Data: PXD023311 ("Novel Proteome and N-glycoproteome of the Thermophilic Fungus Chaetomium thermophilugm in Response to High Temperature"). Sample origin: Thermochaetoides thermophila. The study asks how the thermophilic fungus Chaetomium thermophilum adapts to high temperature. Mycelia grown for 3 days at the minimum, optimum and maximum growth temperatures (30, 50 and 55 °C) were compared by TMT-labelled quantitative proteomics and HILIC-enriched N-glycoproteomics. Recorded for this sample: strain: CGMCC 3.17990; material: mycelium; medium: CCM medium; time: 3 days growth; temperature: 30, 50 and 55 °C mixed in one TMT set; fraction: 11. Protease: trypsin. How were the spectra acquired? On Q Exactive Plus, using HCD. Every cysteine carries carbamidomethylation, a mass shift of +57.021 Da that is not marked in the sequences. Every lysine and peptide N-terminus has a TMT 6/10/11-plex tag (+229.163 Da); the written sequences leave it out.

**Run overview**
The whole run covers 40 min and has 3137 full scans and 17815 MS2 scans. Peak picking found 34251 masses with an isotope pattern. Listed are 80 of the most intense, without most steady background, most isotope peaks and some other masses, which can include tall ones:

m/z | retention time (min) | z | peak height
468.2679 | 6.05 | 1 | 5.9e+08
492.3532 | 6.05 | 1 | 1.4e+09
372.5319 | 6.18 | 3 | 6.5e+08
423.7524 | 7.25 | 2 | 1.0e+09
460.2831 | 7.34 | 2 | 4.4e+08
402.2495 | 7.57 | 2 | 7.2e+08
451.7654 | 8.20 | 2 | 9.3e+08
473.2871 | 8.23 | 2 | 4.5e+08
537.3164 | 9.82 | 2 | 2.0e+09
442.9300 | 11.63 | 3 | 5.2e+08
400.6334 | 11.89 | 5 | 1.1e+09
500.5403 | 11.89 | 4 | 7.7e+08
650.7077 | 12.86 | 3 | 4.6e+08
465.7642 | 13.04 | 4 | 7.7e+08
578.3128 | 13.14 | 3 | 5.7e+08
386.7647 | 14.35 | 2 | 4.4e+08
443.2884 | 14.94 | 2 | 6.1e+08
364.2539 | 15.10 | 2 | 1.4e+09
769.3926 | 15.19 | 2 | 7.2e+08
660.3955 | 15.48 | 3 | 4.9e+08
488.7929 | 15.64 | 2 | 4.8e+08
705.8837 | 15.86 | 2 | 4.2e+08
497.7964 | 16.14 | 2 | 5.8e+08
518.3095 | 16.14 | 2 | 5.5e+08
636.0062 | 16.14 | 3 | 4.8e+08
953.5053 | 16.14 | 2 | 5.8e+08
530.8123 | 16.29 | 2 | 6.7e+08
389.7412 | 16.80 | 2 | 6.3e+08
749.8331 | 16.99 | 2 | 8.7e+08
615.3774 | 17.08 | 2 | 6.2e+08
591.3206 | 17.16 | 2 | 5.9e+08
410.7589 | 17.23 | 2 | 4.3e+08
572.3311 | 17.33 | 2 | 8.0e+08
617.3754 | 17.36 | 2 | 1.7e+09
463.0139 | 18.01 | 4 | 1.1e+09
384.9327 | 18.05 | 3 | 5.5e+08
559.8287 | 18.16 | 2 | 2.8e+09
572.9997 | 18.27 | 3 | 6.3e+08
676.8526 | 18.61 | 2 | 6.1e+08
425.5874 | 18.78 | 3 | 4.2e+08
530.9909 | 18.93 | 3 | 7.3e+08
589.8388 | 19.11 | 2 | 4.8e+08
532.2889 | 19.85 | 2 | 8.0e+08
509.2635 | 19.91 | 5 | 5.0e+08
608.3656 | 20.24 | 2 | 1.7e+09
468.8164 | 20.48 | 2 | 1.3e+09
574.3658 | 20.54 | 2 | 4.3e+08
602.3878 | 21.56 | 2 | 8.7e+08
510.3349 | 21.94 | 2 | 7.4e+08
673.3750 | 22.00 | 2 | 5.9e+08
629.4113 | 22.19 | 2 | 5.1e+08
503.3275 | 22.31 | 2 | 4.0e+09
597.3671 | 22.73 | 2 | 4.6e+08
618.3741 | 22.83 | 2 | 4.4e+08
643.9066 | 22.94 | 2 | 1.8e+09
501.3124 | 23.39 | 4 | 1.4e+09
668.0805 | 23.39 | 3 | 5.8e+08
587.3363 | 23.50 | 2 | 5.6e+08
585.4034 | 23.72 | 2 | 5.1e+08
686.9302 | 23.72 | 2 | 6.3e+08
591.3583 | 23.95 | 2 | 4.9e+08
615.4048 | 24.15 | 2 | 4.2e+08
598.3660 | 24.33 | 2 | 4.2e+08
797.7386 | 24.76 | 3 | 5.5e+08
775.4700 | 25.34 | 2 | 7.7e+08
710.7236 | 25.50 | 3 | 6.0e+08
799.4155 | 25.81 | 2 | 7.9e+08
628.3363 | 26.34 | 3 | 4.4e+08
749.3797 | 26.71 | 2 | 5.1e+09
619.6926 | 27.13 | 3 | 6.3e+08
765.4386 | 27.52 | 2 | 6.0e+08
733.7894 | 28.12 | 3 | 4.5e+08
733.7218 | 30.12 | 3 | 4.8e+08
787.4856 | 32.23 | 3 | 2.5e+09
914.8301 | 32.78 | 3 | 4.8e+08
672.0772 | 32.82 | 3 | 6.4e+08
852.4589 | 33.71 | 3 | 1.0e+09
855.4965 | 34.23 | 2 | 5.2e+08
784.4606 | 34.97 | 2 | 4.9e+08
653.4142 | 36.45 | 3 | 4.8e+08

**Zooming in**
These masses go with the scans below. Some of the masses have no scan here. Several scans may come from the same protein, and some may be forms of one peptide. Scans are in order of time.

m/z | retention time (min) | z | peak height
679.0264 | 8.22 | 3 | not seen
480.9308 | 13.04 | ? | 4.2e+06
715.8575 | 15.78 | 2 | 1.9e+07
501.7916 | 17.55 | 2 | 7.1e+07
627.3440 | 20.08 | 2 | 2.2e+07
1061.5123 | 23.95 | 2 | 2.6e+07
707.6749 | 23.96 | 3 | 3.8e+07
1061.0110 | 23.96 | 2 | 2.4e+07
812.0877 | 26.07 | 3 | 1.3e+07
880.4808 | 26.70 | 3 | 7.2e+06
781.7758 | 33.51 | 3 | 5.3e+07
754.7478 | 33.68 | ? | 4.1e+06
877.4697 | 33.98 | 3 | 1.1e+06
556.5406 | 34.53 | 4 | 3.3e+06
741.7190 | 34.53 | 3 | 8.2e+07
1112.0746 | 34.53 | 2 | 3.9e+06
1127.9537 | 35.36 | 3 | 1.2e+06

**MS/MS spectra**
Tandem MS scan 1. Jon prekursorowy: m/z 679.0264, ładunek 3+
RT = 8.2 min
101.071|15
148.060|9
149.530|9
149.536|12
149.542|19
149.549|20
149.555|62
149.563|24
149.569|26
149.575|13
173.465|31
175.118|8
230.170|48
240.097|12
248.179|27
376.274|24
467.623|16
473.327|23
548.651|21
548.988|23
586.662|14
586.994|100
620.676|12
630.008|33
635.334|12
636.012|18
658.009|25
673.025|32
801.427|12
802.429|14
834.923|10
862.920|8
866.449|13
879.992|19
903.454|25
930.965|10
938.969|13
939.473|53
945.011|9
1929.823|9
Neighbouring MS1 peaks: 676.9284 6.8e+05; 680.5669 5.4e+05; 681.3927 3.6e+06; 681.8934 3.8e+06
What it could be: unknown

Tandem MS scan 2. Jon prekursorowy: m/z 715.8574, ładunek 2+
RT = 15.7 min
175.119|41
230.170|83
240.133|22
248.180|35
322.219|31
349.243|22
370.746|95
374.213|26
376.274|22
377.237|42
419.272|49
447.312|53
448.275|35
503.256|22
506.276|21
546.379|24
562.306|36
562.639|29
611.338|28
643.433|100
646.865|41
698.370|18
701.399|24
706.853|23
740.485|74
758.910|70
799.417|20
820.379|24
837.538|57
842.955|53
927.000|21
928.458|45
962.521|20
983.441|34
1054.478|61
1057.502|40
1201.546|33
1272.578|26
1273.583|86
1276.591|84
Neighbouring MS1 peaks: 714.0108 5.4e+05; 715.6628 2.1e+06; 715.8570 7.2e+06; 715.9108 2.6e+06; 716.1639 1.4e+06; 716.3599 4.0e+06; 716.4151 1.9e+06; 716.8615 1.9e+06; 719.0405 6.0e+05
What it could be:
1. FAYSTEEQAR | 99%
Protein: Anthranilate synthase component I-like protein (CTHT_0045450, G0S9D5, Chaetomium thermophilum)
Annotated peaks: 175.12 -> y1; 374.21 -> y3; 503.26 -> y4; 820.38 -> y7; 983.44 -> y8; 1054.48 -> y9; 377.24 -> b1; 448.28 -> b2; 611.34 -> b3; 698.37 -> b4; 799.42 -> b5; 928.46 -> b6; 1057.50 -> b7; 349.24 -> a1; 706.85 -> p-H2O^2; 230.17 -> whole tag

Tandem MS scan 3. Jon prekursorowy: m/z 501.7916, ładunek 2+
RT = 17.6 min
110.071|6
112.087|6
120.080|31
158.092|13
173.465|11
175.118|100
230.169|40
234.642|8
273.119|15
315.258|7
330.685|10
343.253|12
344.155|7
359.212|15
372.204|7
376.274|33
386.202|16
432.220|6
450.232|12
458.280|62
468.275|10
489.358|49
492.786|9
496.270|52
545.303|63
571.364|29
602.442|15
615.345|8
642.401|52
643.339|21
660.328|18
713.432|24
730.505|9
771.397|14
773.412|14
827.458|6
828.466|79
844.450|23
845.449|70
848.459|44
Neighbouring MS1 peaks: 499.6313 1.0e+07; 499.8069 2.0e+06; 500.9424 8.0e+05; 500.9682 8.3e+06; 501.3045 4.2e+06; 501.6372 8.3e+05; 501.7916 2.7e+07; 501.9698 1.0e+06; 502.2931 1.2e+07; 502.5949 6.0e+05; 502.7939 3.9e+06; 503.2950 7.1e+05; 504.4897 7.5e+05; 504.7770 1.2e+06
What it could be:
1. LDLAADR | 60%
2. IDIAADR | 35%
Leucine and isoleucine cannot be told apart here.
Protein: Ras-like protein (CTHT_0039070, G0S3W0, Chaetomium thermophilum)
Annotated peaks for the leading candidate: 175.12 -> y1; 432.22 -> y4; 545.30 -> y5; 660.33 -> y6; 343.25 -> b1; 458.28 -> b2; 571.36 -> b3; 642.40 -> b4; 713.43 -> b5; 828.47 -> b6; 158.09 -> y1-NH3; 273.12 -> y2-NH3; 344.16 -> y3-NH3; 315.26 -> a1; 492.79 -> p-H2O^2; 112.09 -> immonium R-NH3; 230.17 -> whole tag
Further peaks fit a co-eluting peptide: EHFQQILK, 3+, precursor 500.97. Ions: 376.27 -> y1; 489.36 -> y2; 496.27 -> b2; 602.44 -> y3; 643.34 -> b3; 730.51 -> y4; 771.40 -> b4

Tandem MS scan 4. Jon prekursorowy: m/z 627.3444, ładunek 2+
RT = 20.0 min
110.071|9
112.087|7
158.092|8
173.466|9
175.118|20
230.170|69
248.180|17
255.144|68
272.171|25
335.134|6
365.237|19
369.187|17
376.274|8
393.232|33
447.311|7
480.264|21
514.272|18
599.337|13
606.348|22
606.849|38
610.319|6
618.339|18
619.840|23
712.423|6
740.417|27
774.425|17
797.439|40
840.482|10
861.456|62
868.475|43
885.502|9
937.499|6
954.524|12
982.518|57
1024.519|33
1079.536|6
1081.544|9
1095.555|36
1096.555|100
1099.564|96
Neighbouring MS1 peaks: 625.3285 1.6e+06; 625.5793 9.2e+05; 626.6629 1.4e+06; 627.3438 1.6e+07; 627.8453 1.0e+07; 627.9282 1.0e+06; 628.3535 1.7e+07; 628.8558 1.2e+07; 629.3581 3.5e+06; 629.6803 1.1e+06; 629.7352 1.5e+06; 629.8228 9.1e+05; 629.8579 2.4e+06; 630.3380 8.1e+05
What it could be:
1. YSFIGANPR | 99%
Protein: Anthranilate synthase component I-like protein (CTHT_0045450, G0S9D5, Chaetomium thermophilum)
Annotated peaks: 175.12 -> y1; 272.17 -> y2; 514.27 -> y5; 774.43 -> y7; 861.46 -> y8; 393.23 -> b1; 480.26 -> b2; 740.42 -> b4; 797.44 -> b5; 868.48 -> b6; 982.52 -> b7; 158.09 -> y1-NH3; 255.14 -> y2-NH3; 369.19 -> y3-NH3; 365.24 -> a1; 599.34 -> a3; 712.42 -> a4; 840.48 -> a6; 954.52 -> a7; 618.34 -> p-H2O^2; 112.09 -> immonium R-NH3; 230.17 -> whole tag

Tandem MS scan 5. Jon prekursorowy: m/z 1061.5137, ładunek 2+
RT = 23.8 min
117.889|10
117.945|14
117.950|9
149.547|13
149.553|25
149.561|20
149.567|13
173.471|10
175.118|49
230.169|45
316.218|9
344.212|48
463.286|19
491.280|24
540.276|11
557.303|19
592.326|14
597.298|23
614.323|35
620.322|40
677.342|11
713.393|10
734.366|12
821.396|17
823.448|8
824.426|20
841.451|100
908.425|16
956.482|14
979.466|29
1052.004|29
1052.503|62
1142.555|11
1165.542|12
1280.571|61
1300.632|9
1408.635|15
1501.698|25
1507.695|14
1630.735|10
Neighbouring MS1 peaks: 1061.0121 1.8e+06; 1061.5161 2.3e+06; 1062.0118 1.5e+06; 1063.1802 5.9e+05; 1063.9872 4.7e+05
What it could be:
1. NFEGGSSAWDQVGPGIDR selected as M+1 | 99%
Protein: NADH-ubiquinone oxidoreductase 30.4 kDa subunit-like protein (CTHT_0043400, G0S8U1, Chaetomium thermophilum)
Annotated peaks: 175.12 -> y1; 557.30 -> y5; 614.32 -> y6; 713.39 -> y7; 841.45 -> y8; 956.48 -> y9; 1142.56 -> y10; 1300.63 -> y12; 1501.70 -> y15; 1630.74 -> y16; 344.21 -> b1; 491.28 -> b2; 620.32 -> b3; 677.34 -> b4; 734.37 -> b5; 821.40 -> b6; 908.43 -> b7; 979.47 -> b8; 1165.54 -> b9; 1280.57 -> b10; 1408.64 -> b11; 1507.70 -> b12; 540.28 -> y5-NH3; 597.30 -> y6-NH3; 824.43 -> y8-NH3; 316.22 -> a1; 463.29 -> a2; 592.33 -> a3; 1052.00 -> p-H2O^2; 1052.50 -> p-NH3^2; 230.17 -> whole tag

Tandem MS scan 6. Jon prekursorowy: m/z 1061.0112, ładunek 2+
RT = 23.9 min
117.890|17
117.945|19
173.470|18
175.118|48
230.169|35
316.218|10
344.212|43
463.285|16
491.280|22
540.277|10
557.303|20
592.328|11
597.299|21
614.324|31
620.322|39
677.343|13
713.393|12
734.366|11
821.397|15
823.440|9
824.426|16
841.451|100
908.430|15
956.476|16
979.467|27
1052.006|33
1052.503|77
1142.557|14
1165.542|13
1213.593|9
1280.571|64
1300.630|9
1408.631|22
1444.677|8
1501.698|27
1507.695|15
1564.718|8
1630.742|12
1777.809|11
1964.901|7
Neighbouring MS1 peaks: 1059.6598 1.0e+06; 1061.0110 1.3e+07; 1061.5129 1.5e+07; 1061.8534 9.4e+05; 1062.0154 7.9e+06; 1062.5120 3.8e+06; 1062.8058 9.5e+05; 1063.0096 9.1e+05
What it could be:
1. NFEGGSSAWDQVGPGIDR | 99%
Protein: NADH-ubiquinone oxidoreductase 30.4 kDa subunit-like protein (CTHT_0043400, G0S8U1, Chaetomium thermophilum)
Annotated peaks: 175.12 -> y1; 557.30 -> y5; 614.32 -> y6; 713.39 -> y7; 841.45 -> y8; 956.48 -> y9; 1142.56 -> y10; 1213.59 -> y11; 1300.63 -> y12; 1444.68 -> y14; 1501.70 -> y15; 1630.74 -> y16; 1777.81 -> y17; 344.21 -> b1; 491.28 -> b2; 620.32 -> b3; 677.34 -> b4; 734.37 -> b5; 821.40 -> b6; 908.43 -> b7; 979.47 -> b8; 1165.54 -> b9; 1280.57 -> b10; 1408.63 -> b11; 1507.70 -> b12; 1564.72 -> b13; 540.28 -> y5-NH3; 597.30 -> y6-NH3; 823.44 -> y8-H2O; 824.43 -> y8-NH3; 316.22 -> a1; 463.29 -> a2; 592.33 -> a3; 1052.01 -> p-H2O^2; 1052.50 -> p-NH3^2; 230.17 -> whole tag

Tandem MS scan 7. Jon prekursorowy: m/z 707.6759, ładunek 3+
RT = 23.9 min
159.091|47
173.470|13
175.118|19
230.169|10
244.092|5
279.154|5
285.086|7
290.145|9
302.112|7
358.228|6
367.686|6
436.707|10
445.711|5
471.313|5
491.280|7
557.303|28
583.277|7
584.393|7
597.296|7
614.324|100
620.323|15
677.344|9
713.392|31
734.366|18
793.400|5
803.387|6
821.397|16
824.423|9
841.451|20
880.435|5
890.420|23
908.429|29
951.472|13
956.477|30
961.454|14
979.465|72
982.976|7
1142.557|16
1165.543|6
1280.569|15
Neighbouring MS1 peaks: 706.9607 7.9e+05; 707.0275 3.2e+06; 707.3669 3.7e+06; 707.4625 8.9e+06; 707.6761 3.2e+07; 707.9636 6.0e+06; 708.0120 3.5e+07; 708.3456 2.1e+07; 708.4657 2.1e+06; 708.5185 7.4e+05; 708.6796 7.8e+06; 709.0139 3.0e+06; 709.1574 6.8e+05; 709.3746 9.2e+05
Same neutral mass as scan 6, in a different charge state and at about the same time. Shared peaks include that scan's b10, y1, y5, y6, y7, y8, y9 and y10.
What it could be:
1. NFEGGSSAWDQVGPGIDR | 99%
Protein: NADH-ubiquinone oxidoreductase 30.4 kDa subunit-like protein (CTHT_0043400, G0S8U1, Chaetomium thermophilum)
Annotated peaks: 175.12 -> y1; 290.15 -> y2; 557.30 -> y5; 279.15 -> y5^2; 614.32 -> y6; 713.39 -> y7; 841.45 -> y8; 956.48 -> y9; 1142.56 -> y10; 491.28 -> b2; 620.32 -> b3; 677.34 -> b4; 734.37 -> b5; 821.40 -> b6; 908.43 -> b7; 979.47 -> b8; 1165.54 -> b9; 1280.57 -> b10; 597.30 -> y6-NH3; 824.42 -> y8-NH3; 803.39 -> b6-H2O; 890.42 -> b7-H2O; 961.45 -> b8-H2O; 793.40 -> a6; 880.44 -> a7; 951.47 -> a8; 244.09 -> int DQ; 302.11 -> int WD; 159.09 -> immonium W; 230.17 -> whole tag

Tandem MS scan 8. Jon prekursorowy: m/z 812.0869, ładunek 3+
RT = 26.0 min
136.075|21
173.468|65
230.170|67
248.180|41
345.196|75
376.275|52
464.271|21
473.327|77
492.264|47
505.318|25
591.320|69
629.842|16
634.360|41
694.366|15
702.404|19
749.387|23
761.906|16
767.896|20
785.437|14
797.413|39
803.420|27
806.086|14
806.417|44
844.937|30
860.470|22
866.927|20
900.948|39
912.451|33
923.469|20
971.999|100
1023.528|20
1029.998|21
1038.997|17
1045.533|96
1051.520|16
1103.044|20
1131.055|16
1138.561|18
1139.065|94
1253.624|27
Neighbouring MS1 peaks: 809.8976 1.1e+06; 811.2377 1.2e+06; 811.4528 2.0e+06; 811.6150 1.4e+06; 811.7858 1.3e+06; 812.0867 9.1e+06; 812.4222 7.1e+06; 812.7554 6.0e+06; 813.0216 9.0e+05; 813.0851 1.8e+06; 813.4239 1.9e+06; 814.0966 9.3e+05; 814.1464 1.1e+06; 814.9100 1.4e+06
What it could be:
1. DFPLTGYTEIRYDEEK | 99%
Protein: NADH-ubiquinone oxidoreductase 30.4 kDa subunit-like protein (CTHT_0043400, G0S8U1, Chaetomium thermophilum)
Annotated peaks: 376.28 -> y1; 505.32 -> y2; 634.36 -> y3; 749.39 -> y4; 912.45 -> y5; 591.32 -> y7^2; 866.93 -> y12^2; 923.47 -> y13^2; 972.00 -> y14^2; 1045.53 -> y15^2; 345.20 -> b1; 492.26 -> b2; 702.40 -> b4; 860.47 -> b6; 1023.53 -> b7; 1253.62 -> b9; 761.91 -> b11^2; 900.95 -> b13^2; 1030.00 -> b15^2; 1051.52 -> y6-NH3; 785.44 -> b5-H2O; 464.27 -> a2; 806.09 -> p-H2O^3; 806.42 -> p-NH3^3; 136.08 -> immonium Y; 230.17 -> whole tag

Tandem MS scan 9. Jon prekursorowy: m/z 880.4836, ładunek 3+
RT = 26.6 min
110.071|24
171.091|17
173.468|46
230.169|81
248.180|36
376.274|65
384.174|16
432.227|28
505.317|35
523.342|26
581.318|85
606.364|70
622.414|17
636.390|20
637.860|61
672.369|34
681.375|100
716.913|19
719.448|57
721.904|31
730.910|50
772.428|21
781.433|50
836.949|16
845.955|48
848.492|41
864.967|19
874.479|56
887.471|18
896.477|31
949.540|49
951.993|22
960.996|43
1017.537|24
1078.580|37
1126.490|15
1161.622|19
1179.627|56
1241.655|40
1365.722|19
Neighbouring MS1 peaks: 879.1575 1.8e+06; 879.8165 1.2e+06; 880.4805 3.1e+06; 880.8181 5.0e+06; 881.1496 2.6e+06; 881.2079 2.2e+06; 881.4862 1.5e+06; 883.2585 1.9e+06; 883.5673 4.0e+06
What it could be:
1. SDKGWEISVTETELTEK | 99%
Protein: Glutamine amidotransferase domain-containing protein (CTHT_0035590, G0S6Z5, Chaetomium thermophilum)
Annotated peaks: 376.27 -> y1; 505.32 -> y2; 606.36 -> y3; 719.45 -> y4; 848.49 -> y5; 949.54 -> y6; 1078.58 -> y7; 1179.63 -> y8; 1365.72 -> y10; 432.23 -> b2; 1161.62 -> b6; 581.32 -> b6^2; 637.86 -> b7^2; 681.38 -> b8^2; 730.91 -> b9^2; 781.43 -> b10^2; 845.96 -> b11^2; 896.48 -> b12^2; 961.00 -> b13^2; 1017.54 -> b14^2; 672.37 -> b8-H2O^2; 721.90 -> b9-H2O^2; 772.43 -> b10-H2O^2; 836.95 -> b11-H2O^2; 887.47 -> b12-H2O^2; 951.99 -> b13-H2O^2; 874.48 -> p-H2O^3; 230.17 -> whole tag

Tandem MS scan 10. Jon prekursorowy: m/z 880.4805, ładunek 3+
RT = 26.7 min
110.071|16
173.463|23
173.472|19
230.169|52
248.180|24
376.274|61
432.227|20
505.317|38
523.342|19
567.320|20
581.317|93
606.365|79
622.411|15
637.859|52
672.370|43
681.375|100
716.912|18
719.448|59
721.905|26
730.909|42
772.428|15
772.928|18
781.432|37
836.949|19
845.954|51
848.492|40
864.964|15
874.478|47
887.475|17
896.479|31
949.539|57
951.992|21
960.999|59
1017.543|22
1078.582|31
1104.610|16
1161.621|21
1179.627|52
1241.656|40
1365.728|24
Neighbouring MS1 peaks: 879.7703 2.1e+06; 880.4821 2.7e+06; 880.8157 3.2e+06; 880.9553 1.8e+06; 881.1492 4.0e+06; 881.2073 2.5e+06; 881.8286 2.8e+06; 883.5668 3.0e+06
Same precursor as scan 9 and at about the same time. Shared peaks include that scan's y2, y3, y4, y5, y6, y7, y8 and y10.
What it could be:
1. SDKGWEISVTETELTEK | 99%
Protein: Glutamine amidotransferase domain-containing protein (CTHT_0035590, G0S6Z5, Chaetomium thermophilum)
Annotated peaks: 376.27 -> y1; 505.32 -> y2; 606.37 -> y3; 719.45 -> y4; 848.49 -> y5; 949.54 -> y6; 1078.58 -> y7; 1179.63 -> y8; 1365.73 -> y10; 1104.61 -> y15^2; 432.23 -> b2; 1161.62 -> b6; 581.32 -> b6^2; 637.86 -> b7^2; 681.38 -> b8^2; 730.91 -> b9^2; 781.43 -> b10^2; 845.95 -> b11^2; 896.48 -> b12^2; 961.00 -> b13^2; 1017.54 -> b14^2; 672.37 -> b8-H2O^2; 721.91 -> b9-H2O^2; 772.43 -> b10-H2O^2; 836.95 -> b11-H2O^2; 887.48 -> b12-H2O^2; 951.99 -> b13-H2O^2; 874.48 -> p-H2O^3; 230.17 -> whole tag; 772.93 -> b10-H2O^2+i

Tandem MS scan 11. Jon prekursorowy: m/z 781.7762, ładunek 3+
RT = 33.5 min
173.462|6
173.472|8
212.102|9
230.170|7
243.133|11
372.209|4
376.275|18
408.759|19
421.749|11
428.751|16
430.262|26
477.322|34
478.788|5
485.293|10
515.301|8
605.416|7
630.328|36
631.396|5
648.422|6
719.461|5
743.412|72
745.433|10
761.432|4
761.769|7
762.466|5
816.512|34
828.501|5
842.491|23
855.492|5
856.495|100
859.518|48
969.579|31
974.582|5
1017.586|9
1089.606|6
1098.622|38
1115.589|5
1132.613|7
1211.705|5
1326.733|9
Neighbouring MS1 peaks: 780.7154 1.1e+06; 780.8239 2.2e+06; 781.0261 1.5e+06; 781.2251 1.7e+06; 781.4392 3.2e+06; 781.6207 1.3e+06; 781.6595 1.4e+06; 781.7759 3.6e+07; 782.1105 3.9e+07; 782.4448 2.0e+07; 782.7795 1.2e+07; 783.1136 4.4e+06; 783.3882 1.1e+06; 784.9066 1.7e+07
What it could be: none found

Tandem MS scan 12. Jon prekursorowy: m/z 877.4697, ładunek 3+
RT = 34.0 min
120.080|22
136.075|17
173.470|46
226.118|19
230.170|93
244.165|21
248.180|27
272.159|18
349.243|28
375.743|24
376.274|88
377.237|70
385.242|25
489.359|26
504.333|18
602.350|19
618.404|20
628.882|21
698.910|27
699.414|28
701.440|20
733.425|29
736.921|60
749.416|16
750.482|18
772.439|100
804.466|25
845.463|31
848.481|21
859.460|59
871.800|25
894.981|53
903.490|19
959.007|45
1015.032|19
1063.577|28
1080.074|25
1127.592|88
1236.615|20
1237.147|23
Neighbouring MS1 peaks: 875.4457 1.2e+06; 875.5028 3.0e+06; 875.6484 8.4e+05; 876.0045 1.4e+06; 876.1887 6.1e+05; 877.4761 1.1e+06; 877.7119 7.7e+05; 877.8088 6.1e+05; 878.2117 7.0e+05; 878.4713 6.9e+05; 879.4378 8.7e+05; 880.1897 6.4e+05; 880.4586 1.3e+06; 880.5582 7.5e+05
What it could be:
1. FPQFQQNDLFSLADAFRK | 90%
Protein: Fimbrin (CTHT_0045270, G0S9B9, Chaetomium thermophilum)
Annotated peaks: 376.27 -> y1; 750.48 -> y4; 375.74 -> y4^2; 698.91 -> y10^2; 1015.03 -> y15^2; 1127.59 -> y17^2; 377.24 -> b1; 602.35 -> b3; 749.42 -> b4; 848.48 -> y5-NH3; 859.46 -> b5-H2O; 349.24 -> a1; 871.80 -> p-NH3^3; 272.16 -> int SLA; 120.08 -> immonium F; 230.17 -> whole tag; 699.41 -> y10^2+i

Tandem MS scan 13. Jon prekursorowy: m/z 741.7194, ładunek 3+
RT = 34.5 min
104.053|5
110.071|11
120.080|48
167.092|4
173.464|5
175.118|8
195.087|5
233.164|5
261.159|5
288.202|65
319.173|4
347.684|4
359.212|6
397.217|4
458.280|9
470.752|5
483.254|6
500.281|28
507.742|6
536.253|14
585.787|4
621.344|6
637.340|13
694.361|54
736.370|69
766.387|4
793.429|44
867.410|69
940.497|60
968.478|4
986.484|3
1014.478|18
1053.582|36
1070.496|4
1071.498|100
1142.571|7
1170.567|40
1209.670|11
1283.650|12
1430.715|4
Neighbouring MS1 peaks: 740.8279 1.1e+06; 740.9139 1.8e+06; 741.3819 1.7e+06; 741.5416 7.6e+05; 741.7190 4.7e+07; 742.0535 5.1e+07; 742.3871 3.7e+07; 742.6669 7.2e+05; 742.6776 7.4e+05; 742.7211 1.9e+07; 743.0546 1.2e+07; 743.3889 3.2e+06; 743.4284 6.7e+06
What it could be:
1. EVYDMFGVLFVGHPDLR | 99%
Protein: NADH-ubiquinone oxidoreductase 30.4 kDa subunit-like protein (CTHT_0043400, G0S8U1, Chaetomium thermophilum)
Annotated peaks: 175.12 -> y1; 288.20 -> y2; 500.28 -> y4; 637.34 -> y5; 319.17 -> y5^2; 694.36 -> y6; 347.68 -> y6^2; 793.43 -> y7; 397.22 -> y7^2; 940.50 -> y8; 470.75 -> y8^2; 1053.58 -> y9; 1209.67 -> y11; 359.21 -> b1; 458.28 -> b2; 621.34 -> b3; 736.37 -> b4; 867.41 -> b5; 1014.48 -> b6; 1071.50 -> b7; 1170.57 -> b8; 1283.65 -> b9; 1430.72 -> b10; 968.48 -> b15^2; 483.25 -> y4-NH3; 986.48 -> a6; 1142.57 -> a8; 167.09 -> int GH-CO; 195.09 -> int GH; 233.16 -> int LF-CO; 261.16 -> int LF; 104.05 -> immonium M; 110.07 -> immonium H; 120.08 -> immonium F

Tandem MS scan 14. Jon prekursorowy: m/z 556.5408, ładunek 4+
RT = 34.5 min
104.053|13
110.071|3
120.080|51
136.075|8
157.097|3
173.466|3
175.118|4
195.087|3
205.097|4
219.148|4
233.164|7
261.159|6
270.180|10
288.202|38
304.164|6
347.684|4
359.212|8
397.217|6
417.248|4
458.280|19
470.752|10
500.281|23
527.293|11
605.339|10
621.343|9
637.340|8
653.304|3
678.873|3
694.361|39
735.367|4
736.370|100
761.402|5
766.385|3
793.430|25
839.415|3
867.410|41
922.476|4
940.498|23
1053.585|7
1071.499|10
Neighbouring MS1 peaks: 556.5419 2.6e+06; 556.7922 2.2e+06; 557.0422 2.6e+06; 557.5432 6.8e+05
Same neutral mass as scan 13, in a different charge state and at about the same time. The peaks in common include scan 13's y5, y6, y6^2, y7, y7^2, y8, y8^2 and y9.
What it could be:
1. EVYDMFGVLFVGHPDLR | 99%
Protein: NADH-ubiquinone oxidoreductase 30.4 kDa subunit-like protein (CTHT_0043400, G0S8U1, Chaetomium thermophilum)
Annotated peaks: 175.12 -> y1; 288.20 -> y2; 500.28 -> y4; 637.34 -> y5; 694.36 -> y6; 347.68 -> y6^2; 793.43 -> y7; 397.22 -> y7^2; 940.50 -> y8; 470.75 -> y8^2; 1053.59 -> y9; 527.29 -> y9^2; 605.34 -> y11^2; 678.87 -> y12^2; 359.21 -> b1; 458.28 -> b2; 621.34 -> b3; 736.37 -> b4; 867.41 -> b5; 1071.50 -> b7; 839.42 -> a5; 157.10 -> int GV; 195.09 -> int GH; 205.10 -> int FG; 233.16 -> int LF-CO; 261.16 -> int LF; 270.18 -> int GVL; 304.16 -> int FGV; 417.25 -> int FGVL; 104.05 -> immonium M; 110.07 -> immonium H; 120.08 -> immonium F; 136.08 -> immonium Y

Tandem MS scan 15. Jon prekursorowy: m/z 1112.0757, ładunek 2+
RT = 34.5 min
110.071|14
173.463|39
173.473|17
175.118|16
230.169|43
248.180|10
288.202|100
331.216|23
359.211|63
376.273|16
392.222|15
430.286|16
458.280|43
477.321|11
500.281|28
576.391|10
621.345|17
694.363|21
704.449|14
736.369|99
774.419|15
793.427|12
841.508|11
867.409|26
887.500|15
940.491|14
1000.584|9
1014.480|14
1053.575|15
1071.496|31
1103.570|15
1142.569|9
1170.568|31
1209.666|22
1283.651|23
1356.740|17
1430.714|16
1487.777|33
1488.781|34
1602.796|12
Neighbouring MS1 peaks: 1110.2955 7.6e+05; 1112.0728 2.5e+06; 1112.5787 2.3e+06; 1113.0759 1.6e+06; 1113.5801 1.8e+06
Same neutral mass as scan 13, at another charge and at about the same time. Shared peaks include scan 13's y1, y2, y4, y6, y7, y8, y9 and y11.
What it could be:
1. EVYDMFGVLFVGHPDLR | 99%
Protein: NADH-ubiquinone oxidoreductase 30.4 kDa subunit-like protein (CTHT_0043400, G0S8U1, Chaetomium thermophilum)
Annotated peaks: 175.12 -> y1; 288.20 -> y2; 500.28 -> y4; 694.36 -> y6; 793.43 -> y7; 940.49 -> y8; 1053.58 -> y9; 1209.67 -> y11; 1356.74 -> y12; 1487.78 -> y13; 1602.80 -> y14; 359.21 -> b1; 458.28 -> b2; 621.35 -> b3; 736.37 -> b4; 867.41 -> b5; 1014.48 -> b6; 1071.50 -> b7; 1170.57 -> b8; 1283.65 -> b9; 1430.71 -> b10; 331.22 -> a1; 430.29 -> a2; 1142.57 -> a8; 1103.57 -> p-NH3^2; 110.07 -> immonium H; 230.17 -> whole tag; 1488.78 -> y13+i

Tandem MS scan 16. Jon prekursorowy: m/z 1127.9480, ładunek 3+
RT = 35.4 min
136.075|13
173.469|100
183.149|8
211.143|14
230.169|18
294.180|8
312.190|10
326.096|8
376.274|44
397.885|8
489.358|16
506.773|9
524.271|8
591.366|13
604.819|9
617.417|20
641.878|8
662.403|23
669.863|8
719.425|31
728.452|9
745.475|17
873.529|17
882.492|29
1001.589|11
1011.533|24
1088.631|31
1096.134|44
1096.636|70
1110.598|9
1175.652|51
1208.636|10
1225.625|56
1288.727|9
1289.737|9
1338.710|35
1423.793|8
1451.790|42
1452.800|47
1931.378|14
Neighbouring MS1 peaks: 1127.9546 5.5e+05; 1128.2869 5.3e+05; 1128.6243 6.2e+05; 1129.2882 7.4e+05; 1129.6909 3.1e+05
What it could be:
1. FTLAGYEVDLLPLTETTLSSQQQQLK | 90%
Protein: Complex subunit mu-like protein (CTHT_0045100, G0S9A2, Chaetomium thermophilum)
Annotated peaks: 376.27 -> y1; 489.36 -> y2; 617.42 -> y3; 745.48 -> y4; 873.53 -> y5; 1001.59 -> y6; 1088.63 -> y7; 1175.65 -> y8; 1288.73 -> y9; 1452.80 -> y24^2; 591.37 -> b3; 662.40 -> b4; 719.43 -> b5; 882.49 -> b6; 1011.53 -> b7; 1110.60 -> b8; 1225.63 -> b9; 1338.71 -> b10; 1451.79 -> b11; 728.45 -> y4-NH3; 1423.79 -> a11; 183.15 -> int LP-CO; 211.14 -> int LP; 294.18 -> int PLT-H2O; 312.19 -> int PLT; 136.08 -> immonium Y; 230.17 -> whole tag; 1289.74 -> y9+i

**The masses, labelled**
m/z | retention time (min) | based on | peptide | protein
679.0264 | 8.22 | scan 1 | unknown | -
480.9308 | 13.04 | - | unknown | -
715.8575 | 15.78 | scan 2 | FAYSTEEQAR | Anthranilate synthase component I-like protein (G0S9D5)
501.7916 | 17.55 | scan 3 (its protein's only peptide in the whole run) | LDLAADR (I or L uncertain) | Ras-like protein (G0S3W0) (rests on one peptide)
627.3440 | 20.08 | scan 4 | YSFIGANPR | Anthranilate synthase component I-like protein (G0S9D5)
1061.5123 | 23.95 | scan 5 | NFEGGSSAWDQVGPGIDR selected as M+1 | NADH-ubiquinone oxidoreductase 30.4 kDa subunit-like protein (G0S8U1)
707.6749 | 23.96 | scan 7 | NFEGGSSAWDQVGPGIDR | NADH-ubiquinone oxidoreductase 30.4 kDa subunit-like protein (G0S8U1)
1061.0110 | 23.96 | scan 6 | NFEGGSSAWDQVGPGIDR | NADH-ubiquinone oxidoreductase 30.4 kDa subunit-like protein (G0S8U1)
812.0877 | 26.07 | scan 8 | DFPLTGYTEIRYDEEK | NADH-ubiquinone oxidoreductase 30.4 kDa subunit-like protein (G0S8U1)
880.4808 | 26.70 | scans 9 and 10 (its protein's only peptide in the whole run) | SDKGWEISVTETELTEK | Glutamine amidotransferase domain-containing protein (G0S6Z5) (rests on one peptide)
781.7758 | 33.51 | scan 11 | unknown | -
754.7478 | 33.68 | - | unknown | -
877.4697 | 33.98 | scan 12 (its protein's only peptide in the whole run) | FPQFQQNDLFSLADAFRK | Fimbrin (G0S9B9) (rests on one peptide)
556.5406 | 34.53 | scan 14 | EVYDMFGVLFVGHPDLR | NADH-ubiquinone oxidoreductase 30.4 kDa subunit-like protein (G0S8U1)
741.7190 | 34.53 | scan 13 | EVYDMFGVLFVGHPDLR | NADH-ubiquinone oxidoreductase 30.4 kDa subunit-like protein (G0S8U1)
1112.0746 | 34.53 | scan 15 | EVYDMFGVLFVGHPDLR | NADH-ubiquinone oxidoreductase 30.4 kDa subunit-like protein (G0S8U1)
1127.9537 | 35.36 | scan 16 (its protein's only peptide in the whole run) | FTLAGYEVDLLPLTETTLSSQQQQLK | Complex subunit mu-like protein (G0S9A2) (rests on one peptide)

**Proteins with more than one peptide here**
- Scans 2 and 4: 2 peptides of Anthranilate synthase component I-like protein (CTHT_0045450, G0S9D5, Chaetomium thermophilum). These scans cover residues 285-293 and 529-538 of its 781 residues.
- Scans 5, 6, 7, 8, 13, 14 and 15: 3 peptides of NADH-ubiquinone oxidoreductase 30.4 kDa subunit-like protein (CTHT_0043400, G0S8U1, Chaetomium thermophilum). These scans cover residues 193-209, 225-240 and 256-273 of its 293 residues.